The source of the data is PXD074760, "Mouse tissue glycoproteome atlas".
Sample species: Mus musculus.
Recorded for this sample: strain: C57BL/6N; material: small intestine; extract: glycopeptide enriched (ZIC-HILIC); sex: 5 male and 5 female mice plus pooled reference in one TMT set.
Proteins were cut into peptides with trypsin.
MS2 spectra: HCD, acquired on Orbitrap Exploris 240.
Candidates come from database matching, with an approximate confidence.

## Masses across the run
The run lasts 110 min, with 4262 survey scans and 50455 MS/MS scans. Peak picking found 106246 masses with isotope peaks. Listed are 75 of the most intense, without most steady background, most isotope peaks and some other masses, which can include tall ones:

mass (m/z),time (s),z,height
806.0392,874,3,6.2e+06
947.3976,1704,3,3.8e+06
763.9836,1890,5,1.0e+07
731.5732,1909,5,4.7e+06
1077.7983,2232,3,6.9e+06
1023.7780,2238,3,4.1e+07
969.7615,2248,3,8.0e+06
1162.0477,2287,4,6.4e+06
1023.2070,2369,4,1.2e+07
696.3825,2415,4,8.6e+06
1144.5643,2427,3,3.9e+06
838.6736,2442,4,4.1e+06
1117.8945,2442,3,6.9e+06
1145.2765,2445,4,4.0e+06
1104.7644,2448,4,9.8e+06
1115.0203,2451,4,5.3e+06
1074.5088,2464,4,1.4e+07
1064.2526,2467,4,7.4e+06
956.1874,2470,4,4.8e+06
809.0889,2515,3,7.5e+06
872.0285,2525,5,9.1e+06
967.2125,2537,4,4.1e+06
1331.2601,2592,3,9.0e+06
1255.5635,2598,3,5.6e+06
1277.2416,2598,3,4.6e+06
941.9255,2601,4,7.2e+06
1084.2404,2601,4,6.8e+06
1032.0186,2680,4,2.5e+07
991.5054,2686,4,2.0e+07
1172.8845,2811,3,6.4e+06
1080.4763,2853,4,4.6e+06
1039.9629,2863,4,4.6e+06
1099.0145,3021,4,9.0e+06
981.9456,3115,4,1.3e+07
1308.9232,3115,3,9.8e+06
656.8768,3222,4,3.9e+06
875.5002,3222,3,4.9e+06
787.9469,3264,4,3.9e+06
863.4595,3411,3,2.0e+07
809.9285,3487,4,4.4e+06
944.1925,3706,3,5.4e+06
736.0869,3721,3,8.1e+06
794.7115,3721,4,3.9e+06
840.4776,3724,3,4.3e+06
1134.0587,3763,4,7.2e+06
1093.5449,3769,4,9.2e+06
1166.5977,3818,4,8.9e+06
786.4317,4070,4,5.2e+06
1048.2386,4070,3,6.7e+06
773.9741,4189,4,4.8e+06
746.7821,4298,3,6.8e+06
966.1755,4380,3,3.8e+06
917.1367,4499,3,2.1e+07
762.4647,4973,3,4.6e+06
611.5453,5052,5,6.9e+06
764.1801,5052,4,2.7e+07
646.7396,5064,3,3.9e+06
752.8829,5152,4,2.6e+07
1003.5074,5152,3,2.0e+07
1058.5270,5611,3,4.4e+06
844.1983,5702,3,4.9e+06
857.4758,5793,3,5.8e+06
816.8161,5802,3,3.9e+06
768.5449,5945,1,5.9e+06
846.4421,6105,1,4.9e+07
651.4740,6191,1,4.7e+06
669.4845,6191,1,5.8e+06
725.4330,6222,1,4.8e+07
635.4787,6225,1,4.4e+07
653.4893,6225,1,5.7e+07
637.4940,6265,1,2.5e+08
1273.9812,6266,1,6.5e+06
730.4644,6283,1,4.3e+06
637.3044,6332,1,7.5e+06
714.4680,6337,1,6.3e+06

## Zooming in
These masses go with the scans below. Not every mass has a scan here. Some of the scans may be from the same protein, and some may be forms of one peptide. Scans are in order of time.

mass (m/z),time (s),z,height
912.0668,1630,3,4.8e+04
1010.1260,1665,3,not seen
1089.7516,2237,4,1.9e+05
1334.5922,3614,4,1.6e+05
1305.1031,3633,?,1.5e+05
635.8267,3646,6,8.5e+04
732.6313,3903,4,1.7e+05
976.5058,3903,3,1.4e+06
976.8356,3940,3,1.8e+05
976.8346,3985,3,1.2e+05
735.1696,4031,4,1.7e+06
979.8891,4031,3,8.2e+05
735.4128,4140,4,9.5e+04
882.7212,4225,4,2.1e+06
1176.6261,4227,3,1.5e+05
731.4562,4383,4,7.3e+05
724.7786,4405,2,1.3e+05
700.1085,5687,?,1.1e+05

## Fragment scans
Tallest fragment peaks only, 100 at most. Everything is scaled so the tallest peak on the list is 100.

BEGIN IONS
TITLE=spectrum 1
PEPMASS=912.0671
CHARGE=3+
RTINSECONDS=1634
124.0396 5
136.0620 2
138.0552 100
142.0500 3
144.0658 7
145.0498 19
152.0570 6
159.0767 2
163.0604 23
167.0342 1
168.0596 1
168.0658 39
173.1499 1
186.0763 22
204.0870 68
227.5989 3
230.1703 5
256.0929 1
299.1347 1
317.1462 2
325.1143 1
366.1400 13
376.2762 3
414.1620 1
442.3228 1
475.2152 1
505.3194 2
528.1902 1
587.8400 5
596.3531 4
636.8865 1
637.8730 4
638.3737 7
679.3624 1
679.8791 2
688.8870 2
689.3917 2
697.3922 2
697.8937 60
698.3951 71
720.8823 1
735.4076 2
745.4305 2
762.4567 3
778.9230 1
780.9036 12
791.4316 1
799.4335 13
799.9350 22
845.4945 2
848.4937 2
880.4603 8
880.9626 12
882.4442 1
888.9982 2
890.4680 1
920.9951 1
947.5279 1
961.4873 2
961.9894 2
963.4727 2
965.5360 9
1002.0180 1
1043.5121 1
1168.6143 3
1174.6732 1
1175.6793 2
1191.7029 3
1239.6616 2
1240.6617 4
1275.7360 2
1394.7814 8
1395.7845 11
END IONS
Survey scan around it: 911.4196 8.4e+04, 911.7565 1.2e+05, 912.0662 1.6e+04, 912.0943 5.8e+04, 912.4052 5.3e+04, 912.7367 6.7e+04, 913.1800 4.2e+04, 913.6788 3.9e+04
Peak assignments: y1 +K(tmt) at 376.2762 | y2 +E at 505.3194 | b6 at 963.4727 | intact tag at 230.1703
Shortlist:
1. (tmt)-NQDNYVSWSDSEDDDDDEK(tmt) (confidence 40%)

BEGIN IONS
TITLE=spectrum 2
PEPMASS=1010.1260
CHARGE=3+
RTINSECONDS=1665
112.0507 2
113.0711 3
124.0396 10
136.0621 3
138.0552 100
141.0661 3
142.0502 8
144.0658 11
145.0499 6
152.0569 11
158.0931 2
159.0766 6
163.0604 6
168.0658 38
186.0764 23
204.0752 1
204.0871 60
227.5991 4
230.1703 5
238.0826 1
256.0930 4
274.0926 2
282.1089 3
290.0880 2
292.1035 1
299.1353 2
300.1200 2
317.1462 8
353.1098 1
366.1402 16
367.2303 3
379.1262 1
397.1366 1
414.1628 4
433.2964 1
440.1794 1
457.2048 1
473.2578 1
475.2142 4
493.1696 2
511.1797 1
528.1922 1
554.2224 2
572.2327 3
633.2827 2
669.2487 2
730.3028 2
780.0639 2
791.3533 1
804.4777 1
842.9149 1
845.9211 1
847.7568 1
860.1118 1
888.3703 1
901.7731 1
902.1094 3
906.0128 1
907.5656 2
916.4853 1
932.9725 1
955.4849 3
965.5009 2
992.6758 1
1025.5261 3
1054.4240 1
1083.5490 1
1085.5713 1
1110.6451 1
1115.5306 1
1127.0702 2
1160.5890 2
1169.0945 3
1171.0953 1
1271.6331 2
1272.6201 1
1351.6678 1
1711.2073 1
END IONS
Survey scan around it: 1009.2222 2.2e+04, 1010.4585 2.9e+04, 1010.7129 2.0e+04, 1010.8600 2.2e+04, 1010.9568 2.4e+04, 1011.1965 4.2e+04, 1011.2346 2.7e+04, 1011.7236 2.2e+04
Peak assignments: nothing assigned
Shortlist: unknown

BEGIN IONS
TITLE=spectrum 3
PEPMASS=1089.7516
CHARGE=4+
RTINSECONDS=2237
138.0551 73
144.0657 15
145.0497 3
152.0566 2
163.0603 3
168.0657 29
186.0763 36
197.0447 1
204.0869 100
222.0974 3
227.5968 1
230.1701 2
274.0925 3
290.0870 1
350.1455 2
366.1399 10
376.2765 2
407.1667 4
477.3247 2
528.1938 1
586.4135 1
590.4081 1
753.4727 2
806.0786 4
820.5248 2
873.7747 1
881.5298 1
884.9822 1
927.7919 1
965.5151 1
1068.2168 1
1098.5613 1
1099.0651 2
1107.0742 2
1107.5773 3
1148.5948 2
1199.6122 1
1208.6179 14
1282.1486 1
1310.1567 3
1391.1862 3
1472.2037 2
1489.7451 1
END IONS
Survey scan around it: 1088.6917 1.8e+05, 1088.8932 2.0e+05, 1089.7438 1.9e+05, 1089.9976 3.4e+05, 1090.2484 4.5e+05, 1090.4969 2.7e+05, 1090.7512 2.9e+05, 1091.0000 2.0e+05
Peak assignments: y1 +K(tmt) at 376.2765 | y2 +T at 477.3247 | y3 +I at 590.4081 | y4 +Y at 753.4727 | y5 +Q at 881.5298 | HexNAc fragment at 138.0551 | HexNAc fragment at 144.0657 | HexNAc-2H2O at 168.0657 | HexNAc-H2O at 186.0763 | HexNAc at 204.0869 | HexHexNAc at 366.1399 | Hex2HexNAc at 528.1938 | Y1+++ at 806.0786 | Y2+++ at 873.7747 | Y3+++ at 927.7919 | Y0++ at 1107.0742 | Y1++ at 1208.6179 | Y2++ at 1310.1567 | Y3++ at 1391.1862 | Y4++ at 1472.2037 | intact tag at 230.1701 | Y0++ isotope at 1107.5773
Shortlist:
1. (tmt)-GNITEYQC(cam)HQYITK(tmt), glycosylated (about 2143 Da of glycan, composition uncertain) (confidence 90%)

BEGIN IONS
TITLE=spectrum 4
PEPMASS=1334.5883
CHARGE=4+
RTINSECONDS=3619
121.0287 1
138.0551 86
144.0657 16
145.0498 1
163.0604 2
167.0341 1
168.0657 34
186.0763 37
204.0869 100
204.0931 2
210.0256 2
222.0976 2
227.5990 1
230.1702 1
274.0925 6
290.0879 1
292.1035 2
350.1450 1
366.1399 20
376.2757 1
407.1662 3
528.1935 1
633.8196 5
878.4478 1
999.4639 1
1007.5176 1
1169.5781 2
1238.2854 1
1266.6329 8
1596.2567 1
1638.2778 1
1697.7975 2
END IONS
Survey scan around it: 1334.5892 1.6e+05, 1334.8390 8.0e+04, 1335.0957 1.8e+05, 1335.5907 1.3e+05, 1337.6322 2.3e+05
Peak assignments: nothing assigned
Shortlist: unidentified

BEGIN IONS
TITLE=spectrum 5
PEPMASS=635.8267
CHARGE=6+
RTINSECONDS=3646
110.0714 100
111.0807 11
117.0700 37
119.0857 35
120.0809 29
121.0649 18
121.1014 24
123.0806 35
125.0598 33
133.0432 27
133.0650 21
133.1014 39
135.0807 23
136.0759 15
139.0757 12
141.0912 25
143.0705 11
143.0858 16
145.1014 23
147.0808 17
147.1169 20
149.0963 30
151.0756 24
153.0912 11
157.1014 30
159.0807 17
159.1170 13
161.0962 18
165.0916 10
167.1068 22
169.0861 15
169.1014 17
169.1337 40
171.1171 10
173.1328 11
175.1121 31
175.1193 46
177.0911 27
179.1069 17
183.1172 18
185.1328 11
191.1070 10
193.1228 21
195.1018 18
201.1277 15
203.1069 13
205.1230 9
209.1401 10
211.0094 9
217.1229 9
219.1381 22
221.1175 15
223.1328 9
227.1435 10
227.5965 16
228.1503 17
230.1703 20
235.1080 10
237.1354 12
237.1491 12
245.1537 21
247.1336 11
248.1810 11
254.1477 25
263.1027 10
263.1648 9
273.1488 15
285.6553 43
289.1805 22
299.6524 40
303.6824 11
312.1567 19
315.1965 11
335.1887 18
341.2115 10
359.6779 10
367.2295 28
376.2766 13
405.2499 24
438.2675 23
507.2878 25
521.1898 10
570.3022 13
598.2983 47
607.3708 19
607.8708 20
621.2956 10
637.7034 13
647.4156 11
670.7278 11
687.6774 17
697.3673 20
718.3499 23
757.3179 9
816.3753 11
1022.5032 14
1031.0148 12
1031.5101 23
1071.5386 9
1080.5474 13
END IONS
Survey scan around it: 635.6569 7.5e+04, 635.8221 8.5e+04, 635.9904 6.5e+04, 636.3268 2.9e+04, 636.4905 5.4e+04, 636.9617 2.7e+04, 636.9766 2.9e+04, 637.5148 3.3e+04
Peak assignments: y1 +R at 175.1193 | y10++ at 607.3708 | y10+++ at 405.2499 | y18++ at 1031.0148 | y18+++ at 687.6774 | y19++ +V at 1080.5474 | b1 +(tmt)-H at 367.2295 | b2 +A at 438.2675 | b3 +C(cam) at 598.2983 | b3++ at 299.6524 | b4 +V at 697.3673 | y18-NH3++ at 1022.5032 | y19-H2O++ at 1071.5386 | a3 at 570.3022 | internal PVD at 312.1567 | internal DFEE at 521.1898 | imm H at 110.0714 | imm F at 120.0809 | imm C(cam) at 133.0432 | intact tag at 230.1703 | y10++ isotope at 607.8708 | y18++ isotope at 1031.5101
Shortlist:
1. (tmt)-HAC(cam)VPVDFEEVHVSSNADEEDIRNAIMAIRR isolated at M+1 (confidence 85%)

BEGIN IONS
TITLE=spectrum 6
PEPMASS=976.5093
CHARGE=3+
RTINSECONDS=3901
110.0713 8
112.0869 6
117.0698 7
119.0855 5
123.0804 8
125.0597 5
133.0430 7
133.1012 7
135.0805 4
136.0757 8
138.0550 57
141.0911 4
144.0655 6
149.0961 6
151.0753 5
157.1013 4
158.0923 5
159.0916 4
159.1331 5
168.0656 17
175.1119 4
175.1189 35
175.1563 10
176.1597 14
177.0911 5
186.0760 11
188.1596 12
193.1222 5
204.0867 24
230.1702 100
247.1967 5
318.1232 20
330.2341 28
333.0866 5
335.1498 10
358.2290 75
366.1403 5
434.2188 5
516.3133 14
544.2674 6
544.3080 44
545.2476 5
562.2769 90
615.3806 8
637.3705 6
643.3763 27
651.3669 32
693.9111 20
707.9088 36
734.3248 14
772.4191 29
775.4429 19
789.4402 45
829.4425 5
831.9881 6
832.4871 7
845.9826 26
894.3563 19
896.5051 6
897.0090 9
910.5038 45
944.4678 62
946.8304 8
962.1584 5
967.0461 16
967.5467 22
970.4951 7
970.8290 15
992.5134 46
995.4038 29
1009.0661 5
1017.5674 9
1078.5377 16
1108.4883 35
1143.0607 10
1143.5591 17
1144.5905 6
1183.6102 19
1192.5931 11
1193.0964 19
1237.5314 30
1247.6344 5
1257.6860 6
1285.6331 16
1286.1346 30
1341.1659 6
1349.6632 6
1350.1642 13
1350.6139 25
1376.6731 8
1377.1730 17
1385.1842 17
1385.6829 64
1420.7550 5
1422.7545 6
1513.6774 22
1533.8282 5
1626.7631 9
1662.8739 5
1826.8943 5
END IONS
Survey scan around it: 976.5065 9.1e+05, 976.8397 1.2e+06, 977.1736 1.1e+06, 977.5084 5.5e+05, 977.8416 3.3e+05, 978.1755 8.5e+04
Peak assignments: y1 +R at 175.1189 | y2 +C(cam) at 335.1498 | y3 +V at 434.2188 | y4 +Q at 562.2769 | y6 +GD at 734.3248 | y7 +C(cam) at 894.3563 | y8 +T at 995.4038 | y9 +L at 1108.4883 | y10 +E at 1237.5314 | y11 +L at 1350.6139 | y12 +Y at 1513.6774 | y13 +L at 1626.7631 | y14++ +K(tmt) at 992.5134 | y16++ +GD at 1078.5377 | y17++ +E at 1143.0607 | y18++ +V at 1192.5931 | y19++ +W at 1285.6331 | b1 +(tmt)-Q at 358.2290 | b2 +W at 544.3080 | b3 +V at 643.3763 | b4 +E at 772.4191 | b5 +G at 829.4425 | b6 +D at 944.4678 | b7++ +K(tmt) at 651.3669 | b8++ +L at 707.9088 | b9++ +Y at 789.4402 | b10++ +L at 845.9826 | b11++ +E at 910.5038 | b12++ +L at 967.0461 | b13++ +T at 1017.5674 | b16++ +C(cam)GD at 1183.6102 | b17++ +Q at 1247.6344 | y1-NH3 at 158.0923 | y2-NH3 at 318.1232 | y4-H2O at 544.2674 | y4-NH3 at 545.2476 | a1 at 330.2341 | a2 at 516.3133 | a3 at 615.3806 | precursor-H2O+++ at 970.4951 | precursor-NH3+++ at 970.8290 | internal C(cam)GD at 333.0866 | imm R-NH3 at 112.0869 | imm C(cam) at 133.0430 | imm Y at 136.0757 | imm W at 159.0916 | intact tag at 230.1702 | b12++ isotope at 967.5467 | y17++ isotope at 1143.5591 | y18++ isotope at 1193.0964 | y19++ isotope at 1286.1346
Shortlist:
1. (tmt)-QWVEGDK(tmt)LYLELTC(cam)GDQVC(cam)R (confidence 99%)

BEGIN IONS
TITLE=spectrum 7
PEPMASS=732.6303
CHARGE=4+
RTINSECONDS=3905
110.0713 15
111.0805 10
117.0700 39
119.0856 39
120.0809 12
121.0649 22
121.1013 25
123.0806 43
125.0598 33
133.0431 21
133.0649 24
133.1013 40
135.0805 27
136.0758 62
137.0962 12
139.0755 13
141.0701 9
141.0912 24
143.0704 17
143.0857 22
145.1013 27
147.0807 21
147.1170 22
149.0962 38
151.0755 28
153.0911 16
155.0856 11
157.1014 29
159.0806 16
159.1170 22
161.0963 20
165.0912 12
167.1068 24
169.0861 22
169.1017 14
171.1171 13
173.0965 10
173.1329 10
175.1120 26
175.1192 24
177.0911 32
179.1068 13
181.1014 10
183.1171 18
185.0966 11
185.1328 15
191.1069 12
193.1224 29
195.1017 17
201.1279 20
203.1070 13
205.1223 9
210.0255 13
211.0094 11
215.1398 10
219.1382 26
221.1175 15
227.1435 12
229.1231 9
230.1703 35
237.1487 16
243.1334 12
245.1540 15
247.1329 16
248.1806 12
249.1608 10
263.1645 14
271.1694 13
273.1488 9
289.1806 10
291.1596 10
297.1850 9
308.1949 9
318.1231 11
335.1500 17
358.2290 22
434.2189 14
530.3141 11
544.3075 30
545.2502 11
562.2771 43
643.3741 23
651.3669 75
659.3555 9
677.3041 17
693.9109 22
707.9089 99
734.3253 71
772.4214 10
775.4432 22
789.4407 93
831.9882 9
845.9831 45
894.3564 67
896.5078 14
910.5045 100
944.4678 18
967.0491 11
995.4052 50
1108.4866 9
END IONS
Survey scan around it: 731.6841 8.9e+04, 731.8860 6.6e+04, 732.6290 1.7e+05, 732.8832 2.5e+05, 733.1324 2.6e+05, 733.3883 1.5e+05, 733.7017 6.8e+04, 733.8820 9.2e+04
Same neutral mass as scan 6, in a different charge state and at about the same time. Shared peaks include scan 6's y1, y2, y3, y4, y6, y7, y8 and y9.
Peak assignments: y1 +R at 175.1192 | y2 +C(cam) at 335.1500 | y3 +V at 434.2189 | y4 +Q at 562.2771 | y5 +D at 677.3041 | y6 +G at 734.3253 | y7 +C(cam) at 894.3564 | y8 +T at 995.4052 | y9 +L at 1108.4866 | b1 +(tmt)-Q at 358.2290 | b2 +W at 544.3075 | b3 +V at 643.3741 | b4 +E at 772.4214 | b6 +GD at 944.4678 | b7++ +K(tmt) at 651.3669 | b8++ +L at 707.9089 | b9++ +Y at 789.4407 | b10++ +L at 845.9831 | b11++ +E at 910.5045 | b12++ +L at 967.0491 | y2-NH3 at 318.1231 | y4-NH3 at 545.2502 | internal GDK(tmt) at 530.3141 | internal EGDK(tmt) at 659.3555 | imm C(cam) at 133.0431 | imm Y at 136.0758 | intact tag at 230.1703
Shortlist:
1. (tmt)-QWVEGDK(tmt)LYLELTC(cam)GDQVC(cam)R (confidence 99%)

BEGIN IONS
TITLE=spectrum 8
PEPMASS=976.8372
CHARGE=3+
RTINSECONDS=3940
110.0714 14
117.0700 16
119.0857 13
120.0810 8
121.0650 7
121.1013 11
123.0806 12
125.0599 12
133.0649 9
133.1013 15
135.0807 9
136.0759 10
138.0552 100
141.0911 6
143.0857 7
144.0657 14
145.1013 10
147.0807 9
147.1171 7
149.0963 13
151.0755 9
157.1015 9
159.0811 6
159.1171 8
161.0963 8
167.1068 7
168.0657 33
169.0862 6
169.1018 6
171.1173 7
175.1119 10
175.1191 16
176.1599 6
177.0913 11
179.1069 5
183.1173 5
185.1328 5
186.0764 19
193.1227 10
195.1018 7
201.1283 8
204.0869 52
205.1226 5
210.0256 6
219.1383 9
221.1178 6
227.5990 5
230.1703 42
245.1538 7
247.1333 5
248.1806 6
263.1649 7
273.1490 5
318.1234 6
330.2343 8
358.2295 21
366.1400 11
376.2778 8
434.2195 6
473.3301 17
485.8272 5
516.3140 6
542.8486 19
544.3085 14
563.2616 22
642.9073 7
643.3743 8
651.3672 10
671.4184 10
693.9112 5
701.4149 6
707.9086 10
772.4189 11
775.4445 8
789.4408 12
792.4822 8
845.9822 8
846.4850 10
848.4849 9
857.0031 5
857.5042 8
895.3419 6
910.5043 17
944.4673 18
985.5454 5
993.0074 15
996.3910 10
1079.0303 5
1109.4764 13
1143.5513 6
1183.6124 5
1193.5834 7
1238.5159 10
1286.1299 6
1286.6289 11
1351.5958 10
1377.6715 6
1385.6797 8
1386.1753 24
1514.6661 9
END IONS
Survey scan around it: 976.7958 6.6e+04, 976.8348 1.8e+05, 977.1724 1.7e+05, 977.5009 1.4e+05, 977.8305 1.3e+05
Compared with scan 6, the neutral mass is about 0.98 Da heavier. The peaks in common include that scan's b7++, b8++, b9++, b10++, b11++, b16++, y1 and y3. Shifted by that mass: scan 6's y4 to 563.2616, y7 to 895.3419, y8 to 996.3910, y9 to 1109.4764, y10 to 1238.5159.
Peak assignments: y1 +R at 175.1191 | y3 +VC(cam) at 434.2195 | y4 +Q(deam) at 563.2616 | y7 +C(cam)GD at 895.3419 | y8 +T at 996.3910 | y9 +L at 1109.4764 | y10 +E at 1238.5159 | y11 +L at 1351.5958 | y12 +Y at 1514.6661 | y14++ +K(tmt)L at 993.0074 | y16++ +GD at 1079.0303 | y17++ +E at 1143.5513 | y19++ +WV at 1286.1299 | b1 +(tmt)-Q at 358.2295 | b2 +W at 544.3085 | b3 +V at 643.3743 | b4 +E at 772.4189 | b6 +GD at 944.4673 | b7++ +K(tmt) at 651.3672 | b8++ +L at 707.9086 | b9++ +Y at 789.4408 | b10++ +L at 845.9822 | b11++ +E at 910.5043 | b16++ at 1183.6124 | b19++ +Q(deam)VC(cam) at 1377.6715 | y2-NH3 at 318.1234 | a1 at 330.2343 | a2 at 516.3140 | imm Y at 136.0759 | intact tag at 230.1703 | b10++ isotope at 846.4850 | y19++ isotope at 1286.6289
Shortlist:
1. (tmt)-QWVEGDK(tmt)LYLELTC(cam)GDQ(deam)VC(cam)R (confidence 99%)

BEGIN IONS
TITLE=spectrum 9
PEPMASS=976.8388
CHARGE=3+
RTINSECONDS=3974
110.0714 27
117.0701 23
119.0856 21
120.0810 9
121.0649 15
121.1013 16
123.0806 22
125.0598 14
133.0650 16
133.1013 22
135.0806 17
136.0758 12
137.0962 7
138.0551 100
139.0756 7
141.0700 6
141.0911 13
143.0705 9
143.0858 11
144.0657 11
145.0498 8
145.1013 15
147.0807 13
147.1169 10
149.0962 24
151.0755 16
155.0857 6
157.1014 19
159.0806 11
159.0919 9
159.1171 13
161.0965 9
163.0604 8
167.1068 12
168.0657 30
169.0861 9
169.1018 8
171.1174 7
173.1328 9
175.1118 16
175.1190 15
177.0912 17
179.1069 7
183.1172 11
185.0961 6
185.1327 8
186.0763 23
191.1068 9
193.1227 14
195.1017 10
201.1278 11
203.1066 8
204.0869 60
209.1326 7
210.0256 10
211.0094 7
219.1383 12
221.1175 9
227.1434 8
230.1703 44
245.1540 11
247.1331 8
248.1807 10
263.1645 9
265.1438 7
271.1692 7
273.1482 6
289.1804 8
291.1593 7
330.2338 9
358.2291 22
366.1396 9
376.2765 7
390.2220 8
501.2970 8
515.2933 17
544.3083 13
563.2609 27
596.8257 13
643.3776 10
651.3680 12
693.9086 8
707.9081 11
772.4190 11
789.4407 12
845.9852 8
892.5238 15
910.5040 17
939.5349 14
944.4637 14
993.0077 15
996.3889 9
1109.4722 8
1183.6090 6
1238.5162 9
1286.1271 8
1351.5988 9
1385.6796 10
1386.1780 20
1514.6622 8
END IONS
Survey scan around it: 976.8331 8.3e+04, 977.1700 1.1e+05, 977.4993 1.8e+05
The same precursor as scan 8. The peaks in common include scan 8's y4, y8, y9, y10, y11, y12, y14++ and y19++.
Peak assignments: y1 +R at 175.1190 | y4 +Q(deam)VC(cam) at 563.2609 | y8 at 996.3889 | y9 +L at 1109.4722 | y10 +E at 1238.5162 | y11 +L at 1351.5988 | y12 +Y at 1514.6622 | y14++ +K(tmt)L at 993.0077 | y19++ at 1286.1271 | b1 +(tmt)-Q at 358.2291 | b2 +W at 544.3083 | b3 +V at 643.3776 | b4 +E at 772.4190 | b6 +GD at 944.4637 | b7++ +K(tmt) at 651.3680 | b8++ +L at 707.9081 | b9++ +Y at 789.4407 | b10++ +L at 845.9852 | b11++ +E at 910.5040 | b16++ at 1183.6090 | a1 at 330.2338 | imm Y at 136.0758 | imm W at 159.0919 | intact tag at 230.1703
Shortlist:
1. (tmt)-QWVEGDK(tmt)LYLELTC(cam)GDQ(deam)VC(cam)R (confidence 98%)

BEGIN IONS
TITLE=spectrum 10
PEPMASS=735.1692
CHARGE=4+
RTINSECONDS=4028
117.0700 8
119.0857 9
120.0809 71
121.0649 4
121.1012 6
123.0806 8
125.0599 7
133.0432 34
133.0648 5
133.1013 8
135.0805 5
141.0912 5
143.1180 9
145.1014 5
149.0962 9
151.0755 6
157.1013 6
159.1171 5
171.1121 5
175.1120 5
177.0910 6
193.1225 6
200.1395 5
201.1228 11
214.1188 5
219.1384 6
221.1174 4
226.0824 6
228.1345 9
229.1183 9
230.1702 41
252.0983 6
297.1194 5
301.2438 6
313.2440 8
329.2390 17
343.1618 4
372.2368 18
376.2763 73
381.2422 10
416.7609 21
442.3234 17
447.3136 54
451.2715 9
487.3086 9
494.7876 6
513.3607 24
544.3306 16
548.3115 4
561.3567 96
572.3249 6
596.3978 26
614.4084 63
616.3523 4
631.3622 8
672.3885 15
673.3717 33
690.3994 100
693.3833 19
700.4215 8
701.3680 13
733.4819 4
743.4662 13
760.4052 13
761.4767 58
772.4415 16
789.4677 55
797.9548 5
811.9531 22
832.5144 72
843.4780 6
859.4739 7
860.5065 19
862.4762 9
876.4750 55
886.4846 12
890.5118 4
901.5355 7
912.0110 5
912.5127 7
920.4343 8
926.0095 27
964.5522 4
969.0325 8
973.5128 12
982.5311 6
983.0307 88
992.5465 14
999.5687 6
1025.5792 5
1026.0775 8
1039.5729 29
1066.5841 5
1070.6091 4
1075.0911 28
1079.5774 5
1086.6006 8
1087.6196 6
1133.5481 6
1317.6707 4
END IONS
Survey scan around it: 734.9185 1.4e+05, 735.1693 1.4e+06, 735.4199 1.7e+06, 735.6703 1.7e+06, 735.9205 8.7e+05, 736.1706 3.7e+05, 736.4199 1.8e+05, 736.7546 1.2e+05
Peak assignments: y1 +K(tmt) at 376.2763 | y2 +A at 447.3136 | y3 +N at 561.3567 | y4 +E at 690.3994 | y5 +V at 789.4677 | y6 +A at 860.5065 | b1 +(tmt)-V at 329.2390 | b2 +I at 442.3234 | b3 +A at 513.3607 | b4 +T at 614.4084 | b5 +F at 761.4767 | b6 +A at 832.5144 | b7 +C(cam) at 992.5465 | b8 +S at 1079.5774 | b11++ +GEK(tmt) at 811.9531 | b12++ +E at 876.4750 | b13++ +V at 926.0095 | b14++ +N at 983.0307 | b15++ +L at 1039.5729 | b16++ +A at 1075.0911 | y3-NH3 at 544.3306 | y4-H2O at 672.3885 | y4-NH3 at 673.3717 | y5-NH3 at 772.4415 | y6-NH3 at 843.4780 | y8-NH3 at 1070.6091 | y14-H2O++ at 964.5522 | b4-H2O at 596.3978 | b5-H2O at 743.4662 | b16-NH3++ at 1066.5841 | a1 at 301.2438 | a5 at 733.4819 | internal AV-CO at 143.1180 | internal AV at 171.1121 | internal NL-CO at 200.1395 | internal EV-CO at 201.1228 | internal VN at 214.1188 | internal NL at 228.1345 | internal EV at 229.1183 | internal EVN at 343.1618 | internal EK(tmt) at 487.3086 | internal EK(tmt)E at 616.3523 | internal SGEK(tmt) at 631.3622 | internal K(tmt)EVN at 700.4215 | imm F at 120.0809 | imm C(cam) at 133.0432 | intact tag at 230.1702
Shortlist:
1. (tmt)-VIATFAC(cam)SGEK(tmt)EVNLAVENAK(tmt) (confidence 99%)

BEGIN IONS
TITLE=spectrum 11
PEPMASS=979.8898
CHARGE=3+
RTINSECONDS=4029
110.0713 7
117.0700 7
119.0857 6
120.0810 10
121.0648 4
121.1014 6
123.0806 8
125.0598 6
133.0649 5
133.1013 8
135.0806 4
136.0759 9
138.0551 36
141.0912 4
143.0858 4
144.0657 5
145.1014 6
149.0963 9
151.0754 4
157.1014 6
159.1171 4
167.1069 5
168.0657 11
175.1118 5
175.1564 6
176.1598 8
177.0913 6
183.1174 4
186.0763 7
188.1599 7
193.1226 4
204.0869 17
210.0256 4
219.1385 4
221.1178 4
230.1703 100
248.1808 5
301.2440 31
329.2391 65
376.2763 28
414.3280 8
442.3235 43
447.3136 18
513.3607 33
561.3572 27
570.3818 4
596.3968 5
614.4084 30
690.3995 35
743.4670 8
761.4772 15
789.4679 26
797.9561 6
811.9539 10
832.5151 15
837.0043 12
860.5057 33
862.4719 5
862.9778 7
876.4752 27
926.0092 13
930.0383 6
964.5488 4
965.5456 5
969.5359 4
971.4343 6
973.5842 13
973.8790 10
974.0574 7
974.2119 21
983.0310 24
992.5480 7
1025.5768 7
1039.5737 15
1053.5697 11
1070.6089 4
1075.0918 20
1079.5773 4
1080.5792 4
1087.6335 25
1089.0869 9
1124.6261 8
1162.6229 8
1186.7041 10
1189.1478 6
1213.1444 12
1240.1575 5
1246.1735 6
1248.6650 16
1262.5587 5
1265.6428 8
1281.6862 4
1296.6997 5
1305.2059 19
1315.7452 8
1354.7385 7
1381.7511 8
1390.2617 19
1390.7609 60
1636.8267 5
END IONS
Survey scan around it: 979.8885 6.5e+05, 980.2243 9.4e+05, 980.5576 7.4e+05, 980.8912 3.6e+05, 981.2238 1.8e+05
The same neutral mass as scan 10, at another charge and at about the same time. Recurring here: that scan's b15++, b16++, y1, y2, y3, y4, y5 and y6.
Peak assignments: y1 +K(tmt) at 376.2763 | y2 +A at 447.3136 | y3 +N at 561.3572 | y4 +E at 690.3995 | y5 +V at 789.4679 | y6 +A at 860.5057 | y7 +L at 973.5842 | y8 +N at 1087.6335 | y9 +V at 1186.7041 | y10 +E at 1315.7452 | y11++ +K(tmt) at 837.0043 | y13++ +GE at 930.0383 | y15++ +C(cam)S at 1053.5697 | y16++ +A at 1089.0869 | y17++ +F at 1162.6229 | y18++ +T at 1213.1444 | y19++ +A at 1248.6650 | y20++ +I at 1305.2059 | b1 +(tmt)-V at 329.2391 | b2 +I at 442.3235 | b3 +A at 513.3607 | b4 +T at 614.4084 | b5 +F at 761.4772 | b6 +A at 832.5151 | b7 +C(cam) at 992.5480 | b8 +S at 1079.5773 | b10 +GE at 1265.6428 | b11++ +K(tmt) at 811.9539 | b12++ +E at 876.4752 | b13++ +V at 926.0092 | b14++ +N at 983.0310 | b15++ +L at 1039.5737 | b16++ +A at 1075.0918 | b17++ +V at 1124.6261 | b18++ +E at 1189.1478 | b19++ +N at 1246.1735 | b20++ +A at 1281.6862 | y8-NH3 at 1070.6089 | y14-H2O++ at 964.5488 | y16-NH3++ at 1080.5792 | y19-NH3++ at 1240.1575 | y20-NH3++ at 1296.6997 | b4-H2O at 596.3968 | b5-H2O at 743.4670 | a1 at 301.2440 | a2 at 414.3280 | precursor-H2O+++ at 973.8790 | precursor-NH3+++ at 974.2119 | imm F at 120.0810 | intact tag at 230.1703
Shortlist:
1. (tmt)-VIATFAC(cam)SGEK(tmt)EVNLAVENAK(tmt) (confidence 99%)

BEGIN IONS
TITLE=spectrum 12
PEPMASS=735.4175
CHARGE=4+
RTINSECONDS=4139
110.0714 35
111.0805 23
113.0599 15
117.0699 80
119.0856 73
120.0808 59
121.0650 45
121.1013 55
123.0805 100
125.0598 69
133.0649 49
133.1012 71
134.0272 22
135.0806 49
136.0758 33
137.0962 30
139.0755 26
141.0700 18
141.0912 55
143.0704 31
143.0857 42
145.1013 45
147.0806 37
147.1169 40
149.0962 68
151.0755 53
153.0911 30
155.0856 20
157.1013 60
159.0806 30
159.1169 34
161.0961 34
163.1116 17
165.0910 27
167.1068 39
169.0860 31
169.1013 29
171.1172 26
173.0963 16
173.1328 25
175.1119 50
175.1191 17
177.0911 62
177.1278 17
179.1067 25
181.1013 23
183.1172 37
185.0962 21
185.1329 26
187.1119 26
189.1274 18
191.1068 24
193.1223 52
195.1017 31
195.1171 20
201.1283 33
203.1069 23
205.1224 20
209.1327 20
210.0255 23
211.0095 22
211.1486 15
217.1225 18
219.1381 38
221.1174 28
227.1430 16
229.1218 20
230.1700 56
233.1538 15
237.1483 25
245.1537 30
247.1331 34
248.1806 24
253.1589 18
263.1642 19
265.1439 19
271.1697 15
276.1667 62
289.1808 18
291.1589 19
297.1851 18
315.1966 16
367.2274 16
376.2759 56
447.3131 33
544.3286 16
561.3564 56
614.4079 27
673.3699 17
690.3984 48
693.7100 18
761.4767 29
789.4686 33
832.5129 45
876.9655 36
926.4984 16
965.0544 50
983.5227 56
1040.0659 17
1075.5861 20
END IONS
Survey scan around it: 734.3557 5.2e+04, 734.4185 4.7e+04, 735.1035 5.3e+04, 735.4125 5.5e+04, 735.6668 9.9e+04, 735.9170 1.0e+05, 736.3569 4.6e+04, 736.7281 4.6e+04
Against scan 10, the neutral mass is about 0.99 Da heavier. Recurring here: that scan's b4, b5, b6, y1, y2, y3, y4 and y5. Moved by the same mass, divided by the ion's charge: that scan's b14++ to 983.5227, b15++ to 1040.0659, b16++ to 1075.5861.
Peak assignments: y1 +K(tmt) at 376.2759 | y2 +A at 447.3131 | y3 +N at 561.3564 | y4 +E at 690.3984 | y5 +V at 789.4686 | b4 at 614.4079 | b5 +F at 761.4767 | b6 +A at 832.5129 | b14++ at 983.5227 | b15++ +L at 1040.0659 | b16++ +A at 1075.5861 | y3-NH3 at 544.3286 | y4-NH3 at 673.3699 | imm F at 120.0808 | intact tag at 230.1700
Shortlist:
1. (tmt)-VIATFAC(cam)SGEK(tmt)EVN(deam)LAVENAK(tmt) (confidence 60%)

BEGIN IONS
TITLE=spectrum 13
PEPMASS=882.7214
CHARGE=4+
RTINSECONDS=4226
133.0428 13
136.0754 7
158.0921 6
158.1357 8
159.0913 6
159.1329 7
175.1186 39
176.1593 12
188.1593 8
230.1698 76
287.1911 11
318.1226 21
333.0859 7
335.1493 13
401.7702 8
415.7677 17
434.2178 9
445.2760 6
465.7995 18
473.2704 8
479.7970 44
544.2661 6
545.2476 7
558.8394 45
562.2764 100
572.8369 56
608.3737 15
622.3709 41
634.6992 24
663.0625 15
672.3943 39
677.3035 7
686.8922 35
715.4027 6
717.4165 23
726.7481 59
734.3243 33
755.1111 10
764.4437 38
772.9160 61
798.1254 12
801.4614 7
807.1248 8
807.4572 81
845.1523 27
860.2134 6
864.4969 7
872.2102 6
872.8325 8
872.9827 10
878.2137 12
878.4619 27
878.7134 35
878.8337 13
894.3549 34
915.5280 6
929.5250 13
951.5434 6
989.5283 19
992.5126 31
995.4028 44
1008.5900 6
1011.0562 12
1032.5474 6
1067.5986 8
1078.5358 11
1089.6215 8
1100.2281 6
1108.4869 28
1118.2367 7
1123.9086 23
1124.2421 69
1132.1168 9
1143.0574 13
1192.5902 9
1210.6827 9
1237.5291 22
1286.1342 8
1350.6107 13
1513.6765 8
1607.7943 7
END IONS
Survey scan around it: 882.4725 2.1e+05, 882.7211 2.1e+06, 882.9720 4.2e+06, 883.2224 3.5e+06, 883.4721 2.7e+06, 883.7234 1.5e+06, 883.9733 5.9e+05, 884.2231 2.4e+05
Compared with scan 6, this peptide measures about 600.35 Da heavier. The peaks in common include that scan's y9, y10, y11, y12, y14++, y16++, y17++ and y18++. Moved by the same mass, divided by the ion's charge: that scan's b7++ to 951.5434 (b10++ here), b9++ to 1089.6215 (b12++ here), b11++ to 1210.6827 (b14++ here).
Peak assignments: y1 +R at 175.1186 | y2 +C(cam) at 335.1493 | y3 +V at 434.2178 | y4 +Q at 562.2764 | y5 +D at 677.3035 | y6 +G at 734.3243 | y7 +C(cam) at 894.3549 | y8 +T at 995.4028 | y9 +L at 1108.4869 | y10 +E at 1237.5291 | y11 +L at 1350.6107 | y12 +Y at 1513.6765 | y14++ +K(tmt)L at 992.5126 | y16++ +GD at 1078.5358 | y17++ +E at 1143.0574 | y18++ +V at 1192.5902 | b1 +(tmt)-G at 287.1911 | b2 +W at 473.2704 | b3++ +K(tmt) at 415.7677 | b4++ +Q at 479.7970 | b5++ +W at 572.8369 | b6++ +V at 622.3709 | b7++ +E at 686.8922 | b8++ +G at 715.4027 | b9++ +D at 772.9160 | b10++ +K(tmt) at 951.5434 | b10+++ at 634.6992 | b11+++ +L at 672.3943 | b12++ +Y at 1089.6215 | b12+++ at 726.7481 | b13+++ +L at 764.4437 | b14++ +E at 1210.6827 | b14+++ at 807.4572 | b15+++ +L at 845.1523 | b16+++ +T at 878.8337 | b19+++ +C(cam)GD at 989.5283 | y1-NH3 at 158.0921 | y2-NH3 at 318.1226 | y4-H2O at 544.2661 | y4-NH3 at 545.2476 | a2 at 445.2760 | precursor-H2O++++ at 878.2137 | precursor-NH3++++ at 878.4619 | internal C(cam)GD at 333.0859 | imm C(cam) at 133.0428 | imm Y at 136.0754 | imm W at 159.0913 | intact tag at 230.1698 | precursor-NH3++++ isotope at 878.7134
Shortlist:
1. (tmt)-GWK(tmt)QWVEGDK(tmt)LYLELTC(cam)GDQVC(cam)R (confidence 99%)

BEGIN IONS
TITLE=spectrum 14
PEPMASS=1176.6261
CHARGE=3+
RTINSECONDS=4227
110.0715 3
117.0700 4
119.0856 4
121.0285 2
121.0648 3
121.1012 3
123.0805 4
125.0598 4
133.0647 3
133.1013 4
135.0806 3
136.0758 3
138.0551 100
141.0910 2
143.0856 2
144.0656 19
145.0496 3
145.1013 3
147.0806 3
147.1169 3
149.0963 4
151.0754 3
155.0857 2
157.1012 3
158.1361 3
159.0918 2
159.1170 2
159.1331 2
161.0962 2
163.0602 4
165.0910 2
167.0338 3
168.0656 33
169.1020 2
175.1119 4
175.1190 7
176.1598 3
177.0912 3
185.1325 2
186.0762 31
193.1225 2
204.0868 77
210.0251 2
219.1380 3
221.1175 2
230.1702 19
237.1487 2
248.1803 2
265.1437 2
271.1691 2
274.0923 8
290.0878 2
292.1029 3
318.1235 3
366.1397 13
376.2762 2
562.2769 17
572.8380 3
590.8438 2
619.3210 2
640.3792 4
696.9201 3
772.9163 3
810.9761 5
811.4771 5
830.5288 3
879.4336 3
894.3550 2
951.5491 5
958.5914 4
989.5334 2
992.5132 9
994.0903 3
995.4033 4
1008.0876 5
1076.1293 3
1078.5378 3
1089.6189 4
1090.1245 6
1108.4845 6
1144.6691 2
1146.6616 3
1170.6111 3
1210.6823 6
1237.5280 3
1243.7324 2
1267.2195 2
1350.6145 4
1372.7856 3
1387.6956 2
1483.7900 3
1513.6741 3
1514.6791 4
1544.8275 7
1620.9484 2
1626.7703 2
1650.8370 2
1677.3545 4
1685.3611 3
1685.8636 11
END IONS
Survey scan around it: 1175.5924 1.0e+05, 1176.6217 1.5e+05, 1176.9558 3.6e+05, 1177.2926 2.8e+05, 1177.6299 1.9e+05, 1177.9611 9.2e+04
Same neutral mass as scan 13, at another charge and at about the same time. Recurring here: that scan's y7, y8, y9, y10, y11, y12, y14++ and y16++.
Peak assignments: y1 +R at 175.1190 | y4 +QVC(cam) at 562.2769 | y7 +C(cam)GD at 894.3550 | y8 +T at 995.4033 | y9 +L at 1108.4845 | y10 +E at 1237.5280 | y11 +L at 1350.6145 | y12 +Y at 1513.6741 | y13 +L at 1626.7703 | y14++ +K(tmt) at 992.5132 | y16++ +GD at 1078.5378 | b3 +(tmt)-GWK(tmt) at 830.5288 | b4 +Q at 958.5914 | b5 +W at 1144.6691 | b5++ at 572.8380 | b6 +V at 1243.7324 | b7 +E at 1372.7856 | b9 +GD at 1544.8275 | b9++ at 772.9163 | b10++ +K(tmt) at 951.5491 | b11++ +L at 1008.0876 | b12++ +Y at 1089.6189 | b14++ +LE at 1210.6823 | b15++ +L at 1267.2195 | b19++ at 1483.7900 | b22++ +QVC(cam) at 1677.3545 | y2-NH3 at 318.1235 | precursor-H2O+++ at 1170.6111 | imm Y at 136.0758 | imm W at 159.0918 | intact tag at 230.1702 | b12++ isotope at 1090.1245 | y12 isotope at 1514.6791
Shortlist:
1. (tmt)-GWK(tmt)QWVEGDK(tmt)LYLELTC(cam)GDQVC(cam)R (confidence 99%)

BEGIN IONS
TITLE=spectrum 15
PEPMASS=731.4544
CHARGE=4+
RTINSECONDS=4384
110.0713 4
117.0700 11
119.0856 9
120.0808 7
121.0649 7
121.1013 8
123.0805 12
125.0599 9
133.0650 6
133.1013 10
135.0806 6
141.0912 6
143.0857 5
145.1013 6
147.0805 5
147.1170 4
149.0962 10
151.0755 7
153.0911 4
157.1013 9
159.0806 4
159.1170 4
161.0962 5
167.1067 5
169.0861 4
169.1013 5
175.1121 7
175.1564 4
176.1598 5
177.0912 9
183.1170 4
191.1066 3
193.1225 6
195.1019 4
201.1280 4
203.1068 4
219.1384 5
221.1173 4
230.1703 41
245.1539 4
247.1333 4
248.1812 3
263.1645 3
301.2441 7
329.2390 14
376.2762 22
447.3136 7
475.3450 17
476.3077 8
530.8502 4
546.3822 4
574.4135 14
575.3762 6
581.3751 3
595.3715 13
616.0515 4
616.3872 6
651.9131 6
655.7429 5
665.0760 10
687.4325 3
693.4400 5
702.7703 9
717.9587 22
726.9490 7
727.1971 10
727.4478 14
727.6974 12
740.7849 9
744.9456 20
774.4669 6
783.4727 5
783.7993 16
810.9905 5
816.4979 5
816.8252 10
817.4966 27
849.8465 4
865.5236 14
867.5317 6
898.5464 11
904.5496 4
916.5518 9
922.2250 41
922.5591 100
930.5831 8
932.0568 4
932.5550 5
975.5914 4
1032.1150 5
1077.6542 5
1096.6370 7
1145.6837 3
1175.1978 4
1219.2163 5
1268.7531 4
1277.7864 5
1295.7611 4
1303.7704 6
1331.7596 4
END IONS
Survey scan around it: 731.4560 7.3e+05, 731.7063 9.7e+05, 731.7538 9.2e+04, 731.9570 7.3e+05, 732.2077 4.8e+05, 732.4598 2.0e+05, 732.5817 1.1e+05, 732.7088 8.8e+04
Peak assignments: y1 +K(tmt) at 376.2762 | y2 +V at 475.3450 | y3 +V at 574.4135 | y5 +NE at 817.4966 | y6 +I at 930.5831 | y7 +F at 1077.6542 | y8++ +K(tmt) at 717.9587 | y10++ +AD at 810.9905 | y11++ +I at 867.5317 | y12++ +E at 932.0568 | y14+++ +QK(tmt) at 783.4727 | y15+++ +V at 816.4979 | y16+++ +F at 865.5236 | b1 +(tmt)-V at 329.2390 | b2 +F at 476.3077 | b3 +V at 575.3762 | b5++ +QK(tmt) at 530.8502 | b6++ +E at 595.3715 | b7++ +I at 651.9131 | b8++ +A at 687.4325 | b9++ +D at 744.9456 | b10+++ +K(tmt) at 616.0515 | b11+++ +F at 665.0760 | b12+++ +I at 702.7703 | b13+++ +N at 740.7849 | b14++ +E at 1175.1978 | b14+++ at 783.7993 | b15+++ +V at 816.8252 | b16+++ +V at 849.8465 | a1 at 301.2441 | precursor-H2O++++ at 726.9490 | precursor-NH3++++ at 727.1971 | imm F at 120.0808 | intact tag at 230.1703 | b10+++ isotope at 616.3872 | precursor-NH3++++ isotope at 727.4478 | precursor-NH3++++ 2nd isotope at 727.6974 | y12++ isotope at 932.5550
Shortlist:
1. (tmt)-VFVQK(tmt)EIADK(tmt)FINEVVK(tmt) (confidence 99%)

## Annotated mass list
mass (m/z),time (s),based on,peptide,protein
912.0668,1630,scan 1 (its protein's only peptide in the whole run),(tmt)-NQDNYVSWSDSEDDDDDEK(tmt) (only a guess),"Dicer1, if the peptide is right (rests on one peptide)"
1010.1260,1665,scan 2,unlabelled,-
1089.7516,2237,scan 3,"(tmt)-GNITEYQC(cam)HQYITK(tmt), glycosylated (about 2143 Da of glycan, composition uncertain)",Glg1
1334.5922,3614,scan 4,unlabelled,-
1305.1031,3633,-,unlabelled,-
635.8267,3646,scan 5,(tmt)-HAC(cam)VPVDFEEVHVSSNADEEDIRNAIMAIRR isolated at M+1,Idh3g
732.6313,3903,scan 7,(tmt)-QWVEGDK(tmt)LYLELTC(cam)GDQVC(cam)R,Rbp2
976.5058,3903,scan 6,(tmt)-QWVEGDK(tmt)LYLELTC(cam)GDQVC(cam)R,Rbp2
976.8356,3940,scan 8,(tmt)-QWVEGDK(tmt)LYLELTC(cam)GDQ(deam)VC(cam)R,Rbp2
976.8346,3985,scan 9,(tmt)-QWVEGDK(tmt)LYLELTC(cam)GDQ(deam)VC(cam)R,Rbp2
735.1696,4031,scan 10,(tmt)-VIATFAC(cam)SGEK(tmt)EVNLAVENAK(tmt),Aldh9a1
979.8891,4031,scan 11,(tmt)-VIATFAC(cam)SGEK(tmt)EVNLAVENAK(tmt),Aldh9a1
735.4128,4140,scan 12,(tmt)-VIATFAC(cam)SGEK(tmt)EVN(deam)LAVENAK(tmt) (uncertain),"Aldh9a1, if the peptide is right"
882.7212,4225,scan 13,(tmt)-GWK(tmt)QWVEGDK(tmt)LYLELTC(cam)GDQVC(cam)R,Rbp2
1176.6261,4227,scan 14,(tmt)-GWK(tmt)QWVEGDK(tmt)LYLELTC(cam)GDQVC(cam)R,Rbp2
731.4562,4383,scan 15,(tmt)-VFVQK(tmt)EIADK(tmt)FINEVVK(tmt),Aldh9a1
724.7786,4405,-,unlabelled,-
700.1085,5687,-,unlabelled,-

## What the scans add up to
- Scans 6, 7, 8, 9, 13 and 14: 2 peptides of Retinol-binding protein 2 (Rbp2, Q08652). These scans cover residues 106-128 of its 134 residues.
- Scans 10, 11 and 15: 2 peptides of 4-trimethylaminobutyraldehyde dehydrogenase (Aldh9a1, Q9JLJ2). These scans cover residues 39-59 and 294-310 of its 494 residues. Scan 12 may belong here too.